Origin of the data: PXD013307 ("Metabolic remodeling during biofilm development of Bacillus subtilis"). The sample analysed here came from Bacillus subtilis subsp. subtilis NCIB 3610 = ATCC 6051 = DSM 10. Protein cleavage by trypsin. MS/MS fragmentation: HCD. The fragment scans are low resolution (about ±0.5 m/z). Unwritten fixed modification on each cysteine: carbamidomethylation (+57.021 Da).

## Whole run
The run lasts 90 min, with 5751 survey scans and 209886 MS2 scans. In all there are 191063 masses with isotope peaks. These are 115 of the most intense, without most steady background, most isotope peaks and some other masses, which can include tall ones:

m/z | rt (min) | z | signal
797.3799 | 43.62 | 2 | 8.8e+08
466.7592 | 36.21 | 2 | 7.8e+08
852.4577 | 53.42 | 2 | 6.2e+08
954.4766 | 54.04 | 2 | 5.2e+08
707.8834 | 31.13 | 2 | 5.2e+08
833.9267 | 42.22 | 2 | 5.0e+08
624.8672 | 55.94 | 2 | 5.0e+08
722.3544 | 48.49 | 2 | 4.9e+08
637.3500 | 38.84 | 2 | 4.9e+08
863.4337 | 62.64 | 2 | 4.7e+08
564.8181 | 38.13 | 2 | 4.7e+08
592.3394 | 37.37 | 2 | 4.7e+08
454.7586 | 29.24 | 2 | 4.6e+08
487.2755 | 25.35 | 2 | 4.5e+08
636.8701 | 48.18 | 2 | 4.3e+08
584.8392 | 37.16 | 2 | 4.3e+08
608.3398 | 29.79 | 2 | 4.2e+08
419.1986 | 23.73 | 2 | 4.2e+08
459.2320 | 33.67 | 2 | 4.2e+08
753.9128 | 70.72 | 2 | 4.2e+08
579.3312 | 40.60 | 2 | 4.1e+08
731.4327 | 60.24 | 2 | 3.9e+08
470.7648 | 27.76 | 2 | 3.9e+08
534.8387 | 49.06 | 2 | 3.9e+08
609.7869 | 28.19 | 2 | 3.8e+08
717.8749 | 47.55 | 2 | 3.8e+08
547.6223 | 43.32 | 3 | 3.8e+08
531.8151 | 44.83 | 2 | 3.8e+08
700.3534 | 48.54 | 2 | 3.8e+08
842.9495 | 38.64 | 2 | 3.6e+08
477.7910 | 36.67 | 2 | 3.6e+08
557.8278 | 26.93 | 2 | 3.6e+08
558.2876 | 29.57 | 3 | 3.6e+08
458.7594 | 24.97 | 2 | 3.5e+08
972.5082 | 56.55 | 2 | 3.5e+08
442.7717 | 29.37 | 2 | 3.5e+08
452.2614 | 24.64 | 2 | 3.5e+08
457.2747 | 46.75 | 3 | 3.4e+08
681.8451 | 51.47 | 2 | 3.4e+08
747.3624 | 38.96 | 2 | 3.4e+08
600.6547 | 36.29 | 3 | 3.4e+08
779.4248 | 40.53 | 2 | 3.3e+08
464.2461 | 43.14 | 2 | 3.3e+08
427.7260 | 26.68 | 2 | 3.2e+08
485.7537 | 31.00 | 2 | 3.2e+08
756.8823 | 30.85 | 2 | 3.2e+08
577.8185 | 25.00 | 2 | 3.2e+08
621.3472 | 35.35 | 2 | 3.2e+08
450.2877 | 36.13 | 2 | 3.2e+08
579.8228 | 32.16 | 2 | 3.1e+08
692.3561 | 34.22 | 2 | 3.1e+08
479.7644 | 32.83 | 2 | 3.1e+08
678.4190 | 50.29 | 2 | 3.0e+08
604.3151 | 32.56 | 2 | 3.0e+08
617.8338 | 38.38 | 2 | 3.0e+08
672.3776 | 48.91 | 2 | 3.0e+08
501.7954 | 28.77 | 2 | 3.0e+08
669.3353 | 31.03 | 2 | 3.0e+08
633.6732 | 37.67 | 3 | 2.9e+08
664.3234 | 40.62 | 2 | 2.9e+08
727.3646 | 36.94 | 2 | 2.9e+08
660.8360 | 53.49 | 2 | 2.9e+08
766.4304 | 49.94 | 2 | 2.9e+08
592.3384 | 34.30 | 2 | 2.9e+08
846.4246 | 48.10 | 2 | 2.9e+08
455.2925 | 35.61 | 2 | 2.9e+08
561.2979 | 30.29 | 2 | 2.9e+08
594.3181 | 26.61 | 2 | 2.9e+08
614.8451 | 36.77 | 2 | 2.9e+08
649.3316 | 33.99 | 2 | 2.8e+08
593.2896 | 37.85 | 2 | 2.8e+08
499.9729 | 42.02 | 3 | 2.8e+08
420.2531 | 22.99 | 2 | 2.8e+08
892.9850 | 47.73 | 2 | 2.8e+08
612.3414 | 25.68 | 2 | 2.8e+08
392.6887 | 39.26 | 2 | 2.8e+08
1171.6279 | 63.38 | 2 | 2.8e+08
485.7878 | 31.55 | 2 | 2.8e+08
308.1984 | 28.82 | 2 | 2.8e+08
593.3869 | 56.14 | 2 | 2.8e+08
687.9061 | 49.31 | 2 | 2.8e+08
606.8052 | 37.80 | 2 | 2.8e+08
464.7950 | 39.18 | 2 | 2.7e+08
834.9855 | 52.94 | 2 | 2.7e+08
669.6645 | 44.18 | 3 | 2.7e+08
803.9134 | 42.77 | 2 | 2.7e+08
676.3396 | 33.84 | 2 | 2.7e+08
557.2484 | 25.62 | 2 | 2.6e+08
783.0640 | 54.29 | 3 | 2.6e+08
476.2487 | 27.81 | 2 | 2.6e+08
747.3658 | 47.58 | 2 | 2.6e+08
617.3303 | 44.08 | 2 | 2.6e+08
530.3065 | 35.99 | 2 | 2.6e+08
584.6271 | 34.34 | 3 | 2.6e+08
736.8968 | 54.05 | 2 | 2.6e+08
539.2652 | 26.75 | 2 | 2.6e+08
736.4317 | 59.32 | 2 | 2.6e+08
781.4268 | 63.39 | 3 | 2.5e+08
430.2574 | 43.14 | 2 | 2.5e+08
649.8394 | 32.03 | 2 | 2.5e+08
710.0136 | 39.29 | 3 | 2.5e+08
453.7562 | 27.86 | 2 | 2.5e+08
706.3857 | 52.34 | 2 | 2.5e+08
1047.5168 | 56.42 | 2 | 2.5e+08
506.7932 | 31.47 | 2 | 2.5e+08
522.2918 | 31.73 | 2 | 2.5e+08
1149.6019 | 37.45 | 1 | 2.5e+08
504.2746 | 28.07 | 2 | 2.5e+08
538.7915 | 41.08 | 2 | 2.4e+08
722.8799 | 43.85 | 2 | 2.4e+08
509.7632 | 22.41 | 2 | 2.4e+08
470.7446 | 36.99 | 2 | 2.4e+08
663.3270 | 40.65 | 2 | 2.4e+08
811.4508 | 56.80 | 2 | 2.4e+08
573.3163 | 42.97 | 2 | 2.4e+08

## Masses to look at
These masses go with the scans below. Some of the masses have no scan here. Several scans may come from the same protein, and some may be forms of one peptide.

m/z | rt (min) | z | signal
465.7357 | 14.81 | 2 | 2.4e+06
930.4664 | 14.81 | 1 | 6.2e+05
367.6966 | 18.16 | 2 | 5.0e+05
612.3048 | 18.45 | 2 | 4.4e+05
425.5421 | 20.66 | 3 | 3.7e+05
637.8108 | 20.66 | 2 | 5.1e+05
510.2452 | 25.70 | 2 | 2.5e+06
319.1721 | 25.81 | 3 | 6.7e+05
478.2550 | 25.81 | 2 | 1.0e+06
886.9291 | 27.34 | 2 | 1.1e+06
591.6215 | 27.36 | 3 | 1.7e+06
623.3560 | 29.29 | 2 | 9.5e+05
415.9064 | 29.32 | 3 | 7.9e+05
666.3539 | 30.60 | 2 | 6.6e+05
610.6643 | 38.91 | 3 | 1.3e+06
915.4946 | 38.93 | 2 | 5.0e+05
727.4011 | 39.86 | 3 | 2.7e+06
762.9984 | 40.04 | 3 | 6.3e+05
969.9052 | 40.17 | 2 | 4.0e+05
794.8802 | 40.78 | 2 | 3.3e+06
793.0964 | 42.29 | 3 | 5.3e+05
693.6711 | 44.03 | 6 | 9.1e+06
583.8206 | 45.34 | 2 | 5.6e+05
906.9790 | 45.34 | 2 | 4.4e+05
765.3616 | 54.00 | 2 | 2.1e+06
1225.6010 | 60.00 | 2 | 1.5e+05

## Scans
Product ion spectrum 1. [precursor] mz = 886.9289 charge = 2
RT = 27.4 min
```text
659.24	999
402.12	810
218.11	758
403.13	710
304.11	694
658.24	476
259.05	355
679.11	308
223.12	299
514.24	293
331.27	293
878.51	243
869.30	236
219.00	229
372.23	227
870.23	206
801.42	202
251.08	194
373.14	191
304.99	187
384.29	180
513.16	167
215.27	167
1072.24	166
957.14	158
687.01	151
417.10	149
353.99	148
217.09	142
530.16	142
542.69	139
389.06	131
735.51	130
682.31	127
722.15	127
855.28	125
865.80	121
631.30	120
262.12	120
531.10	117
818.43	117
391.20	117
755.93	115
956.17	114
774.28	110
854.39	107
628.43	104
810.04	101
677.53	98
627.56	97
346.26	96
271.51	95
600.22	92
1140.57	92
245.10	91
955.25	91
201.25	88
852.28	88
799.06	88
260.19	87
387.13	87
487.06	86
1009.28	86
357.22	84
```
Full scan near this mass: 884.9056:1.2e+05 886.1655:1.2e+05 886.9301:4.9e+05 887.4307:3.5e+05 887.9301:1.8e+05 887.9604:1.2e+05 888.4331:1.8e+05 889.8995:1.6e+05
Fragment ions: 218.11 [y2 +AK] | 331.27 [y3 +I] | 402.12 [y4 +A] | 530.16 [y5 +Q] | 628.43 [y12^2+] | 679.11 [y13^2+ +T] | 735.51 [y14^2+ +L] | 304.11 [b3 +TAM] | 417.10 [b4 +L] | 384.29 [y4-H2O]
Top hit: TAMLTGDHEDTAQAIAK, 99%
Protein: Zinc-transporting ATPase (zosA, O31688)

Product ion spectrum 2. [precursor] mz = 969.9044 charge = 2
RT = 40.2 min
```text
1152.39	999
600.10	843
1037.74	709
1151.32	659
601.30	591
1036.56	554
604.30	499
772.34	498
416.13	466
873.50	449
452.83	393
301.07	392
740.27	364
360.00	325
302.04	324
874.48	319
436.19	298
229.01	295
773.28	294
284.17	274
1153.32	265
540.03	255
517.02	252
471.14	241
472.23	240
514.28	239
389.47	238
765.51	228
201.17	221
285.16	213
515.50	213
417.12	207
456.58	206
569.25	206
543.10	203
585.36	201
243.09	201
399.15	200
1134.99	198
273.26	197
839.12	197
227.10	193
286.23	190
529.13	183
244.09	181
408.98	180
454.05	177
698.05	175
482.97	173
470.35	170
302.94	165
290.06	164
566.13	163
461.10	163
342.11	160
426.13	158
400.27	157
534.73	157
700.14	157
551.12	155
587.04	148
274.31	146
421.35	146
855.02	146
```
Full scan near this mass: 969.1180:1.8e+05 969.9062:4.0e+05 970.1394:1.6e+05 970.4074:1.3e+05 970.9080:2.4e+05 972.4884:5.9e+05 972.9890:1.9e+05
Fragment ions: 290.06 [y2 +DR] | 600.10 [y4 +FY] | 772.34 [y6 +GD] | 873.50 [y7 +T] | 1036.56 [y8 +Y] | 1151.32 [y9 +D] | 360.00 [b4] | 604.30 [b6 +ED] | 436.19 [y3-NH3] | 342.11 [b4-H2O] | 471.14 [b5-H2O] | 587.04 [b6-NH3] | 700.14 [b7-NH3] | 461.10 [a5] | 773.28 [y6 isotope] | 874.48 [y7 isotope]
Top hit: STNGEDIADYTGDFYDR, 99%
Protein: UPF0603 protein YdjH (ydjH, O35004)

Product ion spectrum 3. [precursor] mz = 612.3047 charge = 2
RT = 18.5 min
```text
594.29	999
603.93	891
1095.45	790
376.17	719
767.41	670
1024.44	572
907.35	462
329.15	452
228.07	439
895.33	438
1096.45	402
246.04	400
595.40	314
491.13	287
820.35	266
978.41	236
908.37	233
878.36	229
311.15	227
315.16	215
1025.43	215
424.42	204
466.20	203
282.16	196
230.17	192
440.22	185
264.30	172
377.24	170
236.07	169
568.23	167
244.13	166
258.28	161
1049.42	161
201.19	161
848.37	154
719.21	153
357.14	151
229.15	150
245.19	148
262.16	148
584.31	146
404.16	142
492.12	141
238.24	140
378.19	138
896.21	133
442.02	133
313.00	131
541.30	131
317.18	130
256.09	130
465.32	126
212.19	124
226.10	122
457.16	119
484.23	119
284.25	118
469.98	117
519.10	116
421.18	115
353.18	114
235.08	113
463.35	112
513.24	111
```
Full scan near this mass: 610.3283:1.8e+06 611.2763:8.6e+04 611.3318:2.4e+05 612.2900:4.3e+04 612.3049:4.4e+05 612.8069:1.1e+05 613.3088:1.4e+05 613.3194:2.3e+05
Fragment ions: 262.16 [y2 +SR] | 376.17 [y3 +N] | 491.13 [y4 +D] | 767.41 [y6 +YL] | 895.33 [y7 +Q] | 1024.44 [y8 +E] | 1095.45 [y9 +A] | 329.15 [b3 +KAE] | 457.16 [b4 +Q] | 848.37 [b7 +YLD] | 1049.42 [b9 +NS] | 244.13 [y2-H2O] | 878.36 [y7-NH3] | 311.15 [b3-H2O] | 440.22 [b4-NH3] | 820.35 [a7] | 377.24 [y3 isotope] | 896.21 [y7 isotope] | 1025.43 [y8 isotope] | 1096.45 [y9 isotope]
Top hit: KAEQYLDNSR, 99%
Protein: UPF0603 protein YdjH (ydjH, O35004)

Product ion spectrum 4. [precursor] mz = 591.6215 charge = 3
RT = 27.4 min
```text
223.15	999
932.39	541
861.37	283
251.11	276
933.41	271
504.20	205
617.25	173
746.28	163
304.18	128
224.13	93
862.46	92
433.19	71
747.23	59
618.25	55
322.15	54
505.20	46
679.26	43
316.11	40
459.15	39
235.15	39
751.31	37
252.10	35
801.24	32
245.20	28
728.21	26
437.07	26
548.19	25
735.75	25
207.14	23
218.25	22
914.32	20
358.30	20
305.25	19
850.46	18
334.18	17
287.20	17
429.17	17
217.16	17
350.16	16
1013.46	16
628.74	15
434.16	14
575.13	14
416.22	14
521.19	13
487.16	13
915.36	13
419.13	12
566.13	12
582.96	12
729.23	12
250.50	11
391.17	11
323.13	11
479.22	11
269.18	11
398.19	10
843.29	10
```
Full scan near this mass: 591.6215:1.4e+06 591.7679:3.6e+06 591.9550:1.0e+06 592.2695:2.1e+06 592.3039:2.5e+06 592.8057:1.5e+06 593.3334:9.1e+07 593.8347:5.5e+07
The same neutral mass as scan 1, at another charge and at about the same time. The peaks in common include scan 1's b3, y2 and y14^2+.
Fragment ions: 218.25 [y2 +AK] | 735.75 [y14^2+] | 801.24 [y15^2+ +M] | 304.18 [b3 +TAM]
Top hit: TAMLTGDHEDTAQAIAK, 70%
Protein: Zinc-transporting ATPase (zosA, O31688), if the peptide is right

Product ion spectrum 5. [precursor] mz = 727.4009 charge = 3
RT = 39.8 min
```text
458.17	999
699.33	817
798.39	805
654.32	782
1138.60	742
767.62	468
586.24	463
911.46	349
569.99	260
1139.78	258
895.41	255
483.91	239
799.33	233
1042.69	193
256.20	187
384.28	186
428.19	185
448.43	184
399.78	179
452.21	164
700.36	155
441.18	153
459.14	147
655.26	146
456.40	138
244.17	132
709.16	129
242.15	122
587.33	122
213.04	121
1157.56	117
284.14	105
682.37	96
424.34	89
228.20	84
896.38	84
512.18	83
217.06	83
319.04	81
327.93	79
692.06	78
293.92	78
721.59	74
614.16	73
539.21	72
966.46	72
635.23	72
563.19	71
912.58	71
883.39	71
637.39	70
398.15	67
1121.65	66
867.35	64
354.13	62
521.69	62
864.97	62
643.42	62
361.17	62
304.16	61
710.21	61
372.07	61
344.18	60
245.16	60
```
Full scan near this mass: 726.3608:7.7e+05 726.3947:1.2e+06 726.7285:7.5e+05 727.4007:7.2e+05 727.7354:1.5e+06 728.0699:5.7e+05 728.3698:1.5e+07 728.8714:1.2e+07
Fragment ions: 304.16 [y2 +ER] | 361.17 [y3 +G] | 458.17 [y4 +P] | 586.24 [y5 +K] | 699.33 [y6 +I] | 798.39 [y7 +V] | 911.46 [y8 +I] | 456.40 [y8^2+] | 521.69 [y9^2+ +M] | 1157.56 [y10 +D] | 643.42 [y12^2+ +AG] | 864.97 [y16^2+] | 256.20 [b2 +RV] | 452.21 [b4 +PV] | 539.21 [b5 +S] | 654.32 [b6 +D] | 384.28 [b7^2+ +L] | 895.41 [b8 +Q] | 448.43 [b8^2+] | 966.46 [b9 +A] | 483.91 [b9^2+] | 512.18 [b10^2+ +G] | 1138.60 [b11 +D] | 569.99 [b11^2+] | 635.23 [b12^2+ +M] | 692.06 [b13^2+ +I] | 344.18 [y3-NH3] | 441.18 [y4-NH3] | 682.37 [y6-NH3] | 228.20 [a2] | 399.78 [y7^2+ or y11-H2O^3+] | 459.14 [y4 isotope] | 587.33 [y5 isotope] | 655.26 [b6 isotope] | 700.36 [y6 isotope] | 799.33 [y7 isotope] | 896.38 [b8 isotope] | 912.58 [y8 isotope] | 1139.78 [b11 isotope]
Top hit: RVPVSDLQAGDMIVIKPGER, 99%
Protein: Zinc-transporting ATPase (zosA, O31688)

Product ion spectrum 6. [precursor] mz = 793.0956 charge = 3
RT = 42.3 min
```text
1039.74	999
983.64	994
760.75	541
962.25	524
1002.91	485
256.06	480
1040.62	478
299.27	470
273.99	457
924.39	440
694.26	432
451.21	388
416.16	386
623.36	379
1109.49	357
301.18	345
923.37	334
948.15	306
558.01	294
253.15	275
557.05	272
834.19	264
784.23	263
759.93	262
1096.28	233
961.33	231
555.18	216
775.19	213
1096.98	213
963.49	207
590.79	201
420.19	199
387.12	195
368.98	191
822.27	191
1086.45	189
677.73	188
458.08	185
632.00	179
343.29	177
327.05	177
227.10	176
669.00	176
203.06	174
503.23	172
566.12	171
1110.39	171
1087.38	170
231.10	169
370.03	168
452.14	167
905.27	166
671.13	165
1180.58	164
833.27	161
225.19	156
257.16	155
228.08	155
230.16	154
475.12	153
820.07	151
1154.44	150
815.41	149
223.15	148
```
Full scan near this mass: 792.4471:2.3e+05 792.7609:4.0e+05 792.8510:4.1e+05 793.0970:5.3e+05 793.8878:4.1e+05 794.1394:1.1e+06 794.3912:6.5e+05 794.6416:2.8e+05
Fragment ions: none made
Top hit: unassigned

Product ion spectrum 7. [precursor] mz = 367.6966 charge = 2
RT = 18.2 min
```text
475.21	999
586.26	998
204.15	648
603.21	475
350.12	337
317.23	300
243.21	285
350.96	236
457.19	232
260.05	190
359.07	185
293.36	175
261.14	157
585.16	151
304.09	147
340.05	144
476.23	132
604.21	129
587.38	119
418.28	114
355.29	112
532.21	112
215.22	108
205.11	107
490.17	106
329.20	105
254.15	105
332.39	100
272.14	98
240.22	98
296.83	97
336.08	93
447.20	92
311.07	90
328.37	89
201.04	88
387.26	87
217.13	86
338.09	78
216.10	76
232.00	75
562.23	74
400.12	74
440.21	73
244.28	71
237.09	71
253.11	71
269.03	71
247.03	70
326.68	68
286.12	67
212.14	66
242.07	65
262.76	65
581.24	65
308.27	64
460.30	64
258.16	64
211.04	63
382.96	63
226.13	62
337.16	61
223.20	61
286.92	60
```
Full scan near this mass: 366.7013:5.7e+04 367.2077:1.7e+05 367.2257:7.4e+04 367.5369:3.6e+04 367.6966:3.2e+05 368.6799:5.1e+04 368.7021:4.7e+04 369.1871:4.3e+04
Fragment ions: 204.15 [y2 +GK] | 475.21 [y5 +GTL] | 603.21 [y6 +Q] | 260.05 [b2 +MQ] | 242.07 [b2-H2O] | 243.21 [b2-NH3] | 317.23 [y3 or b3] | 418.28 [y4 or b4] | 476.23 [y5 isotope] | 604.21 [y6 isotope]
Top hit: MQGTLGK, 99%
Protein: Uncharacterized protein YxaI (yxaI, P42108)

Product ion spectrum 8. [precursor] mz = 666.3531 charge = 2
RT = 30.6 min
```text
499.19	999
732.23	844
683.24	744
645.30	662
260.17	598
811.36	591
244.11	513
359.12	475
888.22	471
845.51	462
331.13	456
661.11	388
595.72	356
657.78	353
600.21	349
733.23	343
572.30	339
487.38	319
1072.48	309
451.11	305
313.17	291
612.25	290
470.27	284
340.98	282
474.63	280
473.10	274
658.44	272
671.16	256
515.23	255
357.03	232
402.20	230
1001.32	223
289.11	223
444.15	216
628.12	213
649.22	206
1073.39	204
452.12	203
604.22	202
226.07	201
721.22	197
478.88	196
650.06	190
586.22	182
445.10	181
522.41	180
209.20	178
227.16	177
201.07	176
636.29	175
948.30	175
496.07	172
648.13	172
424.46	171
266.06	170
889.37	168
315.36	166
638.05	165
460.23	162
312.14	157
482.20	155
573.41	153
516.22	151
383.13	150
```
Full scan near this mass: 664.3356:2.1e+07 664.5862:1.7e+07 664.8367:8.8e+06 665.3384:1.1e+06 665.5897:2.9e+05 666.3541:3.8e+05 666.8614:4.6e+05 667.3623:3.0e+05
Fragment ions: 260.17 [y2 +LK] | 444.15 [y4 +IA] | 604.22 [y5 +C] | 661.11 [y6 +G] | 732.23 [y7 +A] | 845.51 [y8 +I] | 244.11 [b2 +KD] | 359.12 [b3 +D] | 600.21 [b5 +QI] | 671.16 [b6 +A] | 888.22 [b8 +GC] | 1001.32 [b9 +I] | 1072.48 [b10 +A] | 313.17 [y3-H2O] | 586.22 [y5-H2O] | 226.07 [b2-H2O] | 340.98 [b3-H2O] | 470.27 [b4-NH3] | 572.30 [a5] | 331.13 [y3 or a3] | 487.38 [y9^2+ or b4] | 733.23 [y7 isotope] | 889.37 [b8 isotope] | 1073.39 [b10 isotope]
Top hit: KDDQIAGCIALK, 99%
Protein: Zinc-transporting ATPase (zosA, O31688)

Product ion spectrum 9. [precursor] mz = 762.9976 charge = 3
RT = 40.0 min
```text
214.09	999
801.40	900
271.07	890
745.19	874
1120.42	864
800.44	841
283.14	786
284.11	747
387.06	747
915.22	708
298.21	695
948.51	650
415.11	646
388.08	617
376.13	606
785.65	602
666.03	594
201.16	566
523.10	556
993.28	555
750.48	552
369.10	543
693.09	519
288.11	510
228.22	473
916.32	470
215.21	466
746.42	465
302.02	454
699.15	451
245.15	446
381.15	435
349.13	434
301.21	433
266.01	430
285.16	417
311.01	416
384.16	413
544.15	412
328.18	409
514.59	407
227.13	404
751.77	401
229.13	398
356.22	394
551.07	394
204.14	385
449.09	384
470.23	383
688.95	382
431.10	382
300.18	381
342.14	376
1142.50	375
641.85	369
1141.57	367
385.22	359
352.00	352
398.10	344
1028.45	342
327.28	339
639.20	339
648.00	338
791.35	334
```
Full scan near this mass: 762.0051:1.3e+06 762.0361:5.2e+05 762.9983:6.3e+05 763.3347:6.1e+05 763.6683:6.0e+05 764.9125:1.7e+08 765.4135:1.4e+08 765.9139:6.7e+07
Fragment ions: 204.14 [y2 +GK] | 523.10 [y4 +RY] | 801.40 [y6 +YD] | 948.51 [y7 +F] | 1120.42 [y9 +GD] | 693.09 [y11^2+ +YT] | 750.48 [y12^2+ +D] | 993.28 [y17^2+]
Top hit: STNGEDIADYTGDFYDRYGK, 90%
Protein: UPF0603 protein YdjH (ydjH, O35004)

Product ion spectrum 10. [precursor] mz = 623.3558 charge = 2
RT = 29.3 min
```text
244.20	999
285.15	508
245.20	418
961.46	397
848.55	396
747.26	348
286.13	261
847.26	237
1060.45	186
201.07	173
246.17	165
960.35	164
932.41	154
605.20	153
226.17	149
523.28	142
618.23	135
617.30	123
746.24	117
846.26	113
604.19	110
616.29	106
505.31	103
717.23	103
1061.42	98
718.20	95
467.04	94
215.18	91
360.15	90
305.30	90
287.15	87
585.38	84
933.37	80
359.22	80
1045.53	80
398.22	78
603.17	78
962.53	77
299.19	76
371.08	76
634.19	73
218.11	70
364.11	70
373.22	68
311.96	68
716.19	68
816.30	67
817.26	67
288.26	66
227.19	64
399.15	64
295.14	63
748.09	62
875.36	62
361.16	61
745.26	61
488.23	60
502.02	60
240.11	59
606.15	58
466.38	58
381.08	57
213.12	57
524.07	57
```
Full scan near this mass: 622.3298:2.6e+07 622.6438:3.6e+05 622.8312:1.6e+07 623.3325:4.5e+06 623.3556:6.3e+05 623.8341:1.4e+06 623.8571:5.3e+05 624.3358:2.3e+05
Fragment ions: 218.11 [y2 +AK] | 305.30 [y3 +S] | 505.31 [y5 +SL] | 634.19 [y6 +E] | 747.26 [y7 +L] | 875.36 [y8 +K] | 932.41 [y9 +G] | 467.04 [y9^2+] | 1045.53 [y10 +I] | 523.28 [y10^2+] | 201.07 [b2 +AE] | 371.08 [b4 +IG] | 488.23 [y5-NH3] | 616.29 [y6-H2O] | 617.30 [y6-NH3] | 748.09 [y7 isotope] | 933.37 [y9 isotope]
Top hit: AEIGKLESLSAK, 99%
Protein: UPF0603 protein YdjH (ydjH, O35004)

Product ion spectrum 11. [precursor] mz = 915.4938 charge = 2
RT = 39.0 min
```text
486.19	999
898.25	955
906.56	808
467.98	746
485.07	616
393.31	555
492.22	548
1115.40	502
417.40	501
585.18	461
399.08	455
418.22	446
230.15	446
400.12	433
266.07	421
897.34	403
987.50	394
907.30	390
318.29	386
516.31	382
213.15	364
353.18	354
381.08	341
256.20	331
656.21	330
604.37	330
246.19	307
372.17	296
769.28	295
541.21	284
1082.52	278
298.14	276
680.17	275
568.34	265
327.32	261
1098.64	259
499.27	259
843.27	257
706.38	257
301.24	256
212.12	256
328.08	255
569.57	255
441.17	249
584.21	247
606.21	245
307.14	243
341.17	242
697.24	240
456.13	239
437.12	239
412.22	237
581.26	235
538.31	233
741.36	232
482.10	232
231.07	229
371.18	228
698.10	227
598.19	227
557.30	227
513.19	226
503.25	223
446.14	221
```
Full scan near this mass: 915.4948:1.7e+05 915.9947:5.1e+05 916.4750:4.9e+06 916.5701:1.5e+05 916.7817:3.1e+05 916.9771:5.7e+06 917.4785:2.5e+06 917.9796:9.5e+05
Fragment ions: 246.19 [y2 +VK] | 393.31 [y3 +F] | 492.22 [y4 +V] | 706.38 [y6 +TI] | 987.50 [y9 +SGH] | 1115.40 [y10 +Q] | 230.15 [b2 +QT] | 301.24 [b3 +A] | 503.25 [b5 +SD] | 1098.64 [y10-NH3] | 212.12 [b2-H2O] | 213.15 [b2-NH3] | 371.18 [b4-NH3] | 486.19 [b5-NH3] | 584.21 [b6-H2O] | 585.18 [b6-NH3] | 697.24 [b7-H2O] | 843.27 [b8 or y7] | 906.56 [precursor-H2O^2+] | 907.30 [precursor-NH3^2+]
Top hit: QTASDVIQSGHTIVFVK, 99%
Protein: Zinc-transporting ATPase (zosA, O31688)

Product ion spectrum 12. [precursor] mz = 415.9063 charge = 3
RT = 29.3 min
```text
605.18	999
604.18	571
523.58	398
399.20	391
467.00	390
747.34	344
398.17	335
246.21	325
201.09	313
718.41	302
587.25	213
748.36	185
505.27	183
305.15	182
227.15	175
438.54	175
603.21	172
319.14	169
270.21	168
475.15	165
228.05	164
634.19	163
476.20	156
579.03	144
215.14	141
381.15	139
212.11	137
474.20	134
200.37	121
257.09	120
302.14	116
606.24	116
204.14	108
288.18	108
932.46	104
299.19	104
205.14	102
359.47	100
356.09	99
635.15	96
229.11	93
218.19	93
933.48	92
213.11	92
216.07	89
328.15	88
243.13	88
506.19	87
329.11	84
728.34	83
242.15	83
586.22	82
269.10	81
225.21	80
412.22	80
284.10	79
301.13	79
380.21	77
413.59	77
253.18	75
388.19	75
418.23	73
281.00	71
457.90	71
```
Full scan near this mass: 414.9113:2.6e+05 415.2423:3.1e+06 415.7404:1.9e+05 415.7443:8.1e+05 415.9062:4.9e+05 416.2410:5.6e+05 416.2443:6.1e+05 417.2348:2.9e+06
The same neutral mass as scan 10, at another charge and at about the same time. Shared peaks include that scan's b2, y2, y3, y5, y7, y9, y9^2+ and y10^2+.
Fragment ions: 218.19 [y2 +AK] | 305.15 [y3 +S] | 418.23 [y4 +L] | 505.27 [y5 +S] | 253.18 [y5^2+] | 747.34 [y7 +LE] | 438.54 [y8^2+ +K] | 932.46 [y9 +G] | 467.00 [y9^2+] | 523.58 [y10^2+ +I] | 201.09 [b2 +AE] | 457.90 [y9-H2O^2+] | 748.36 [y7 isotope]
Top hit: AEIGKLESLSAK, 99%
Protein: UPF0603 protein YdjH (ydjH, O35004)

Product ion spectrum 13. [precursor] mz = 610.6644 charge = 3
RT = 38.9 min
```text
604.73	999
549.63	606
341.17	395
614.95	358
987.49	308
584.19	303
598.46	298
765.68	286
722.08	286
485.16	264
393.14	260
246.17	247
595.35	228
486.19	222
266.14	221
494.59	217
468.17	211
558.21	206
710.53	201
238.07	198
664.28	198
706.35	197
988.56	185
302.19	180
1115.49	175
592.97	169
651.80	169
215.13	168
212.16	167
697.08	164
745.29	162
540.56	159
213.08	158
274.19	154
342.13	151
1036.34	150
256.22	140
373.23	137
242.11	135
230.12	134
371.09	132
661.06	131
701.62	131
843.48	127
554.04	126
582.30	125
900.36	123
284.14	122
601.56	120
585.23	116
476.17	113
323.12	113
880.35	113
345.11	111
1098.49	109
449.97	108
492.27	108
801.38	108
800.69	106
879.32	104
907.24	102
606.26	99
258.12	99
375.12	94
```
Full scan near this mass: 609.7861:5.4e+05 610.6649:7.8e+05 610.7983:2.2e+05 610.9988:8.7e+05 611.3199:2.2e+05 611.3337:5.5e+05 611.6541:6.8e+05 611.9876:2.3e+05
Same neutral mass as scan 11, at another charge and at about the same time. Shared peaks include that scan's b2, y2, y3, y4, y6, y9 and y10.
Fragment ions: 246.17 [y2 +VK] | 393.14 [y3 +F] | 492.27 [y4 +V] | 706.35 [y6 +TI] | 843.48 [y7 +H] | 900.36 [y8 +G] | 987.49 [y9 +S] | 1115.49 [y10 +Q] | 558.21 [y10^2+] | 614.95 [y11^2+ +I] | 664.28 [y12^2+ +V] | 722.08 [y13^2+ +D] | 765.68 [y14^2+ +S] | 801.38 [y15^2+ +A] | 230.12 [b2 +QT] | 371.09 [b4-NH3] | 584.19 [b6-H2O] | 604.73 [precursor-H2O^3+] | 988.56 [y9 isotope]
Top hit: QTASDVIQSGHTIVFVK, 99%
Protein: Zinc-transporting ATPase (zosA, O31688)

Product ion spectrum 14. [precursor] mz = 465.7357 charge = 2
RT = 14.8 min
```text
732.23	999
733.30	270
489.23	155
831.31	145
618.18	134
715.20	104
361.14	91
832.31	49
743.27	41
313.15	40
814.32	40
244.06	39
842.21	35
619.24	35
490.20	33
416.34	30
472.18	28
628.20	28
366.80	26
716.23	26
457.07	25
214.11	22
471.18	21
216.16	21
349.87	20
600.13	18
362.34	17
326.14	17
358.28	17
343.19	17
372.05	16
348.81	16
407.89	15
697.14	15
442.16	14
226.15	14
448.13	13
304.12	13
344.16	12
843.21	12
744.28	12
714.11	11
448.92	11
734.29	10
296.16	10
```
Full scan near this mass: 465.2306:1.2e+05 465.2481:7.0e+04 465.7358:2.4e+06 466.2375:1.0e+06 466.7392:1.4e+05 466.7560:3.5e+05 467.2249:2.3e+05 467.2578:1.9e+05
Fragment ions: 304.12 [y2 +ER] | 361.14 [y3 +G] | 489.23 [y4 +Q] | 618.18 [y5 +E] | 732.23 [y6 +N] | 366.80 [y6^2+] | 831.31 [y7 +V] | 416.34 [y7^2+] | 313.15 [b3 +VVN] | 471.18 [y4-H2O] | 472.18 [y4-NH3] | 715.20 [y6-NH3] | 814.32 [y7-NH3] | 362.34 [y3 isotope] | 490.20 [y4 isotope] | 619.24 [y5 isotope] | 716.23 [y6-NH3 isotope] | 733.30 [y6 isotope] | 832.31 [y7 isotope]
Top hit: VVNEQGER, 99%
Protein: Uncharacterized protein YxaI (yxaI, P42108)

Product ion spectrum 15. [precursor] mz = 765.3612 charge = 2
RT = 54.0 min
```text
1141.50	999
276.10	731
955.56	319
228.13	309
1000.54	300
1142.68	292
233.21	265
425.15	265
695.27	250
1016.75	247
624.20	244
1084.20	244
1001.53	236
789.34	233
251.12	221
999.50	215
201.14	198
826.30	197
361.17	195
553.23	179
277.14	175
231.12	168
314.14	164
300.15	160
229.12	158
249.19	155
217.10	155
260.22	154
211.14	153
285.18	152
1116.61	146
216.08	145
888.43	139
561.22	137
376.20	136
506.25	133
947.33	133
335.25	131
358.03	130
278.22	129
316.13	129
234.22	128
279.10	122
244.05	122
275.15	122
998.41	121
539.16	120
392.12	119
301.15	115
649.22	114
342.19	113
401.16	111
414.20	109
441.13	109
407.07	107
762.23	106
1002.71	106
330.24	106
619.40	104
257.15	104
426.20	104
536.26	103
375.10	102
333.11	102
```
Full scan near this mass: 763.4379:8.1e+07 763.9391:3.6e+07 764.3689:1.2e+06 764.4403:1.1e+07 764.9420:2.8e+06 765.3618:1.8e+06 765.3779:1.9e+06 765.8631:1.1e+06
Fragment ions: 425.15 [y3 +FMK] | 553.23 [y4 +Q] | 624.20 [y5 +A] | 695.27 [y6 +A] | 826.30 [y7 +M] | 955.56 [y8 +E] | 1141.50 [y10 +GE] | 276.10 [b3 +AGF] | 361.17 [a4] | 426.20 [y3 isotope] | 1142.68 [y10 isotope]
Top hit: AGFIGEEMAAQFMK, 99%
Protein: Zinc-transporting ATPase (zosA, O31688)

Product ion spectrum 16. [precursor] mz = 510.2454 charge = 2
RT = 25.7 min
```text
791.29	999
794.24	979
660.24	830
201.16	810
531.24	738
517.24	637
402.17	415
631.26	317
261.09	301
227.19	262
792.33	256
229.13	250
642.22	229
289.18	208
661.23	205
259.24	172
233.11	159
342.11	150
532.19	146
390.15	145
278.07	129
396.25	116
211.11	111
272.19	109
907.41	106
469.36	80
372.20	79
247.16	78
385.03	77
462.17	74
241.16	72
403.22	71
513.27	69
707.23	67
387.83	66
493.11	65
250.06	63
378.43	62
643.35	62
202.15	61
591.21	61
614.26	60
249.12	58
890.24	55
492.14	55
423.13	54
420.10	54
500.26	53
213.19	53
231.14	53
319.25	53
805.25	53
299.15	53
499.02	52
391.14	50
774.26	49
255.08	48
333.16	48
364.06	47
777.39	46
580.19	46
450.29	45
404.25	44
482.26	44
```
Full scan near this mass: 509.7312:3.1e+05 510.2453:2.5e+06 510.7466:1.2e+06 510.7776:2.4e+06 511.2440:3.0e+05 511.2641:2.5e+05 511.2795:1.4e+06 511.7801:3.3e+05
Fragment ions: 289.18 [y2 +NR] | 402.17 [y3 +L] | 531.24 [y4 +E] | 660.24 [y5 +E] | 791.29 [y6 +M] | 396.25 [y6^2+] | 229.13 [b2 +EV] | 513.27 [y4-H2O] | 642.22 [y5-H2O] | 774.26 [y6-NH3] | 211.11 [b2-H2O] | 342.11 [b3-H2O] | 201.16 [a2] | 403.22 [y3 isotope] | 532.19 [y4 isotope] | 661.23 [y5 isotope] | 792.33 [y6 isotope]
Top hit: EVMEELNR, 99%
Protein: Zinc-transporting ATPase (zosA, O31688)

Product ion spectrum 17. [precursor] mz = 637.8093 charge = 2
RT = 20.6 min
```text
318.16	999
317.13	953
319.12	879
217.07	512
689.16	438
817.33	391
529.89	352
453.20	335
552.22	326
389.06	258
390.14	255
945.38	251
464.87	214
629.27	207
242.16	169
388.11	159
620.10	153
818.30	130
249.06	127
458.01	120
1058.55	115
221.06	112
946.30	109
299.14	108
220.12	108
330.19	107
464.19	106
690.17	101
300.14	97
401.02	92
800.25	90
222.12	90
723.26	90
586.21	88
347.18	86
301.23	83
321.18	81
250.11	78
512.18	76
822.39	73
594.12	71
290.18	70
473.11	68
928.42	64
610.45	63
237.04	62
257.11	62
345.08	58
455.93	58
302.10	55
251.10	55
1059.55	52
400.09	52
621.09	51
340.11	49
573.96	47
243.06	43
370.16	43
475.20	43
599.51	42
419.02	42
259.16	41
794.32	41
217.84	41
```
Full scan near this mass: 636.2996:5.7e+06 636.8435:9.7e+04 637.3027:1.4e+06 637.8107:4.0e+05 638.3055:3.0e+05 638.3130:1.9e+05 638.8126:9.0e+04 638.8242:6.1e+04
Fragment ions: 290.18 [y2 +DR] | 453.20 [y3 +Y] | 552.22 [y4 +V] | 689.16 [y5 +H] | 345.08 [y5^2+] | 817.33 [y6 +Q] | 945.38 [y7 +Q] | 473.11 [y7^2+] | 1058.55 [y8 +L] | 529.89 [y8^2+] | 217.07 [b2 +SE] | 330.19 [b3 +L] | 586.21 [b5 +QQ] | 723.26 [b6 +H] | 822.39 [b7 +V] | 928.42 [y7-NH3] | 464.19 [y7-H2O^2+] | 794.32 [a7] | 690.17 [y5 isotope] | 818.30 [y6 isotope] | 946.30 [y7 isotope] | 1059.55 [y8 isotope]
Top hit: SELQQHVYDR, 99%
Protein: UPF0603 protein YdjH (ydjH, O35004)

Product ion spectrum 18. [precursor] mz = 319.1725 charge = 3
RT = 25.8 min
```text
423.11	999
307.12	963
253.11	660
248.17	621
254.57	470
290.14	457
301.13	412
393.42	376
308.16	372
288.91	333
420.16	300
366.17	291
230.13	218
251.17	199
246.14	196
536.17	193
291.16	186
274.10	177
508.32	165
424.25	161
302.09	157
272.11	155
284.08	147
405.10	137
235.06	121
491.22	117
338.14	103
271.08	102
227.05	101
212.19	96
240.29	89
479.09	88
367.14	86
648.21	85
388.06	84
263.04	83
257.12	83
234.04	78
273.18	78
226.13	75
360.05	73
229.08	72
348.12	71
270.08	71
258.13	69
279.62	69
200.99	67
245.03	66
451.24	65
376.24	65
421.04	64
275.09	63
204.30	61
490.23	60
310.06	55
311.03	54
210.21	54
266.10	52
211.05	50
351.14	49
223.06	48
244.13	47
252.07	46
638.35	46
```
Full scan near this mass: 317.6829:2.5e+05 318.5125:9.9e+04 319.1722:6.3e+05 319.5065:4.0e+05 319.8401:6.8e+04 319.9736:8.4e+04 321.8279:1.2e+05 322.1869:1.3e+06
Fragment ions: 307.12 [y2 +CK] | 420.16 [y3 +I] | 648.21 [y5 +DI] | 393.42 [y6^2+ +H] | 423.11 [b4] | 212.19 [b4^2+] | 536.17 [b5 +I] | 290.14 [b3-H2O] | 405.10 [b7^2+ or b4-H2O] | 421.04 [y3 isotope] | 424.25 [b4 isotope]
Top hit: GLHDIICK, 99%
Protein: Uncharacterized protein YxaI (yxaI, P42108)

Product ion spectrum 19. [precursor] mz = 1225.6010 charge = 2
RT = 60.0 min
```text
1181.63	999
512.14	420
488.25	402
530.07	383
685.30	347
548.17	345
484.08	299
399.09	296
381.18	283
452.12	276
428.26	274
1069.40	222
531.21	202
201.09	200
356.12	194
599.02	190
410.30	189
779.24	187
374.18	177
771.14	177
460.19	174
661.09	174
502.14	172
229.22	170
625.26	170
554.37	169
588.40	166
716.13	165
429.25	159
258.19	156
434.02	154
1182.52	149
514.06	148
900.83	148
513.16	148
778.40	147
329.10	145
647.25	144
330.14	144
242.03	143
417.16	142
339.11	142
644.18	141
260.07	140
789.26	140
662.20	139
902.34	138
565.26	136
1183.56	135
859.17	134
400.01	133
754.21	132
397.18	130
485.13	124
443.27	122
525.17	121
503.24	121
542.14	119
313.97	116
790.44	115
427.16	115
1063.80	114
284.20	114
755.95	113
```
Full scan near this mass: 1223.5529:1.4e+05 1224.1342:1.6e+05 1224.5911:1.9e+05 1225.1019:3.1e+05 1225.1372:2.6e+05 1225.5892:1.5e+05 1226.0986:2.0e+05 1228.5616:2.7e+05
Fragment ions: 434.02 [y4] | 548.17 [y5 +N] | 647.25 [y6 +V] | 778.40 [y7 +M] | 417.16 [b4] | 530.07 [b5 +L] | 661.09 [b6 +M] | 789.26 [b7 +Q] | 902.34 [b8 +L] | 399.09 [b4-H2O] | 512.14 [b5-H2O] | 771.14 [b7-H2O] | 201.09 [a2] | 502.14 [a5] | 513.16 [b5-H2O isotope]
Top hit: DLTSLMQLEPEEATLMVNGETK via the M+1 peak, 99%
Protein: Zinc-transporting ATPase (zosA, O31688)

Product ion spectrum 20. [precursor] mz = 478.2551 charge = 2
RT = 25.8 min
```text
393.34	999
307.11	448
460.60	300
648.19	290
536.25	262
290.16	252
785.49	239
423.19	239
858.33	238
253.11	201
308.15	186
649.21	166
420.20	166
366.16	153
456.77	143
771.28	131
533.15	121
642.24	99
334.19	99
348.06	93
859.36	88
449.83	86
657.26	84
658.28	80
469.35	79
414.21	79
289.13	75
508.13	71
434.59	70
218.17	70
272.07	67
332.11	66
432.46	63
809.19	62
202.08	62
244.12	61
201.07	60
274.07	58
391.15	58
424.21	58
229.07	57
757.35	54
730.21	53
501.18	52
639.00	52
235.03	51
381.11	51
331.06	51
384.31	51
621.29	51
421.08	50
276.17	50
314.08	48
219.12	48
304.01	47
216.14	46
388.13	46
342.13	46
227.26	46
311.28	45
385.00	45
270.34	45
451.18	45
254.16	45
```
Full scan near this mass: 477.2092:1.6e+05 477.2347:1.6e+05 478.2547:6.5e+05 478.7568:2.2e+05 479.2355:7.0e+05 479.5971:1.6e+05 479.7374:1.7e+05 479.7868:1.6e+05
Same neutral mass as scan 18, at another charge and at about the same time. The peaks in common include scan 18's b4, b5, y2, y3, y5 and y6^2+.
Fragment ions: 307.11 [y2 +CK] | 420.20 [y3 +I] | 533.15 [y4 +I] | 648.19 [y5 +D] | 785.49 [y6 +H] | 393.34 [y6^2+] | 449.83 [y7^2+ +L] | 308.15 [b3 +GLH] | 423.19 [b4 +D] | 536.25 [b5 +I] | 289.13 [y2-H2O] | 290.16 [b3-H2O] | 421.08 [y3 isotope] | 424.21 [b4 isotope]
Top hit: GLHDIICK, 99%
Protein: Uncharacterized protein YxaI (yxaI, P42108)

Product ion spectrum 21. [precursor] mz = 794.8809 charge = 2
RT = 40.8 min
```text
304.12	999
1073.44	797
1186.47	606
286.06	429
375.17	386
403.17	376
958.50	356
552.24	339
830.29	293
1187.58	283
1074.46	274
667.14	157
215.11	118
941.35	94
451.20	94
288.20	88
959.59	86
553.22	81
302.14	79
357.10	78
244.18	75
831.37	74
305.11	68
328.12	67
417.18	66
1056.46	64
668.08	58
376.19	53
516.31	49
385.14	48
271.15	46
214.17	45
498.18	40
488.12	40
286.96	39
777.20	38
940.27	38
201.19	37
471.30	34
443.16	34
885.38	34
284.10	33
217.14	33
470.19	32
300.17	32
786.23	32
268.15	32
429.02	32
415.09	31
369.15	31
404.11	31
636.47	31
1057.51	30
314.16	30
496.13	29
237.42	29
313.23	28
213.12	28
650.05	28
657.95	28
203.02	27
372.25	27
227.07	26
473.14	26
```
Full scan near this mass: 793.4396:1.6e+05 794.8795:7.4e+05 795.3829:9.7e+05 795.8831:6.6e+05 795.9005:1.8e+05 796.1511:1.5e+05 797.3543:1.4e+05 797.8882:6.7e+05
Fragment ions: 288.20 [y2 +IR] | 451.20 [y3 +Y] | 552.24 [y4 +T] | 667.14 [y5 +D] | 830.29 [y6 +Y] | 958.50 [y7 +Q] | 1073.44 [y8 +D] | 1186.47 [y9 +I] | 304.12 [b3 +TSD] | 403.17 [b4 +V] | 516.31 [b5 +I] | 271.15 [y2-NH3] | 941.35 [y7-NH3] | 1056.46 [y8-NH3] | 286.06 [b3-H2O] | 385.14 [b4-H2O] | 498.18 [b5-H2O] | 375.17 [a4] | 488.12 [a5] | 404.11 [b4 isotope] | 553.22 [y4 isotope] | 668.08 [y5 isotope] | 831.37 [y6 isotope] | 959.59 [y7 isotope] | 1057.51 [y8-NH3 isotope] | 1074.46 [y8 isotope] | 1187.58 [y9 isotope]
Top hit: TSDVIDQYDTYIR, 99%
Protein: UPF0603 protein YdjH (ydjH, O35004)

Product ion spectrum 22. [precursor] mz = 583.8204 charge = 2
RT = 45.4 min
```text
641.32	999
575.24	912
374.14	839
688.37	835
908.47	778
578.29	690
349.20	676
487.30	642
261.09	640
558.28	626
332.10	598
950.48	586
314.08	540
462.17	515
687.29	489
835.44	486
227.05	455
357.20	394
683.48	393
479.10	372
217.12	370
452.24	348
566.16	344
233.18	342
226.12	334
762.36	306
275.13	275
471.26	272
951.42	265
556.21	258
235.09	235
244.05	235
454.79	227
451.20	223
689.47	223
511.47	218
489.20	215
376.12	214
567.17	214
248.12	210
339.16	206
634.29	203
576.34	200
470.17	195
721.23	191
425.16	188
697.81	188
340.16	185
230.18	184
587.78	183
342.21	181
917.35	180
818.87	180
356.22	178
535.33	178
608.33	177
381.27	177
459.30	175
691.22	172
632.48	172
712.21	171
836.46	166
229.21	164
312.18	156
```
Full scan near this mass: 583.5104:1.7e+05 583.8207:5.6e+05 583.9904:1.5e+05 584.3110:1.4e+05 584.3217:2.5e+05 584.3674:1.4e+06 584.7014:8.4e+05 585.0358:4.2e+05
Fragment ions: 248.12 [y2 +TK] | 349.20 [y3 +T] | 462.17 [y4 +I] | 688.37 [y6 +II] | 835.44 [y7 +F] | 950.48 [y8 +D] | 217.12 [b2 +DT] | 332.10 [b3 +D] | 479.10 [b4 +F] | 314.08 [b3-H2O] | 687.29 [b6-H2O] | 451.20 [a4] | 689.47 [y6 isotope] | 836.46 [y7 isotope] | 951.42 [y8 isotope]
Top hit: DTDFIIITTK, 99%
Protein: UPF0603 protein YdjH (ydjH, O35004)

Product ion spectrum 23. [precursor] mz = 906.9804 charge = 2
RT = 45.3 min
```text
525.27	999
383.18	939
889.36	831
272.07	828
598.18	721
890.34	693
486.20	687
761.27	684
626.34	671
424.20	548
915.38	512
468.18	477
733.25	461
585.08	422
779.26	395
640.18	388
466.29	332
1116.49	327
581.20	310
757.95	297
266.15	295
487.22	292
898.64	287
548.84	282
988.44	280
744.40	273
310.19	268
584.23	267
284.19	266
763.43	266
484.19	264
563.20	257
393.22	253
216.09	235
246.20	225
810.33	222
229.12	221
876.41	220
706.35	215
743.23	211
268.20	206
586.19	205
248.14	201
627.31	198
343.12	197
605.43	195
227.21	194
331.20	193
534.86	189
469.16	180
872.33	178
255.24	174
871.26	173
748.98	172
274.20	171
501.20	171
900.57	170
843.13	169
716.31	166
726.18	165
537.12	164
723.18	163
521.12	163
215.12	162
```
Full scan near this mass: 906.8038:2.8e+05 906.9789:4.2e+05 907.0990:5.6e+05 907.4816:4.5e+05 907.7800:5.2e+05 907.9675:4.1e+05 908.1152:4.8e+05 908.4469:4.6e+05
Compared with scan 13, the neutral mass is about 17.03 Da lighter. Shared peaks include scan 13's y2, y3, y6 and y8.
Fragment ions: 246.20 [y2 +VK] | 393.22 [y3 +F] | 605.43 [y5 +IV] | 706.35 [y6 +T] | 900.57 [y8 +GH] | 284.19 [b3 +[Gln->pyro-Glu]-QTA] | 486.20 [b5 +SD] | 585.08 [b6 +V] | 229.12 [y2-NH3] | 266.15 [b3-H2O] | 468.18 [b5-H2O] | 343.12 [a4] | 487.22 [b5 isotope] | 586.19 [b6 isotope]
Top hit: [Gln->pyro-Glu]-QTASDVIQSGHTIVFVK, 99%
Protein: Zinc-transporting ATPase (zosA, O31688)

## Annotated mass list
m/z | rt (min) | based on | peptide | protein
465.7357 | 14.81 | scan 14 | VVNEQGER | yxaI
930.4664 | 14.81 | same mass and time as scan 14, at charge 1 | VVNEQGER | yxaI
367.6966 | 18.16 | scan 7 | MQGTLGK | yxaI
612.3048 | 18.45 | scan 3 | KAEQYLDNSR | ydjH
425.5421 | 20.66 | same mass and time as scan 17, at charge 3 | SELQQHVYDR | ydjH
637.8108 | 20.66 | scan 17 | SELQQHVYDR | ydjH
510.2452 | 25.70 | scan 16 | EVMEELNR | zosA
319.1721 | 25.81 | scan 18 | GLHDIICK | yxaI
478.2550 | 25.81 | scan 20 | GLHDIICK | yxaI
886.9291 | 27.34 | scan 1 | TAMLTGDHEDTAQAIAK | zosA
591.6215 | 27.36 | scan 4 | TAMLTGDHEDTAQAIAK (uncertain) | zosA, if the peptide is right
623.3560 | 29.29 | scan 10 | AEIGKLESLSAK | ydjH
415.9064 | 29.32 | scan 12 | AEIGKLESLSAK | ydjH
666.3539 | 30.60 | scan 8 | KDDQIAGCIALK | zosA
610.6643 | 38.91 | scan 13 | QTASDVIQSGHTIVFVK | zosA
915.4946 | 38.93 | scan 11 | QTASDVIQSGHTIVFVK | zosA
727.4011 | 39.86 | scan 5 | RVPVSDLQAGDMIVIKPGER | zosA
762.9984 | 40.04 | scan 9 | STNGEDIADYTGDFYDRYGK | ydjH
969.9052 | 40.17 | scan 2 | STNGEDIADYTGDFYDR | ydjH
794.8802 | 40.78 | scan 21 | TSDVIDQYDTYIR | ydjH
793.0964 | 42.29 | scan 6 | unknown | -
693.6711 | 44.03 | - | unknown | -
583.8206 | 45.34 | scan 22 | DTDFIIITTK | ydjH
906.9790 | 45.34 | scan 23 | [Gln->pyro-Glu]-QTASDVIQSGHTIVFVK | zosA
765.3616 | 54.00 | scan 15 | AGFIGEEMAAQFMK | zosA
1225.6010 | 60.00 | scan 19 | DLTSLMQLEPEEATLMVNGETK via the M+1 peak | zosA

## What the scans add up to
- Scans 1, 5, 8, 11, 13, 15, 16, 19 and 23: 7 peptides of Zinc-transporting ATPase (zosA, O31688). These scans cover residues 128-169, 421-463, 472-479 and 484-500 of its 637 residues. Scan 4 may belong here too.
- Scans 2, 3, 9, 10, 12, 17, 21 and 22: 7 peptides of UPF0603 protein YdjH (ydjH, O35004). These scans cover residues 30-39, 46-57, 63-92, 114-123 and 208-220 of its 254 residues.
- Scans 7, 14, 18 and 20: 3 peptides of Uncharacterized protein YxaI (yxaI, P42108). These scans cover residues 84-90, 97-104 and 138-145 of its 151 residues.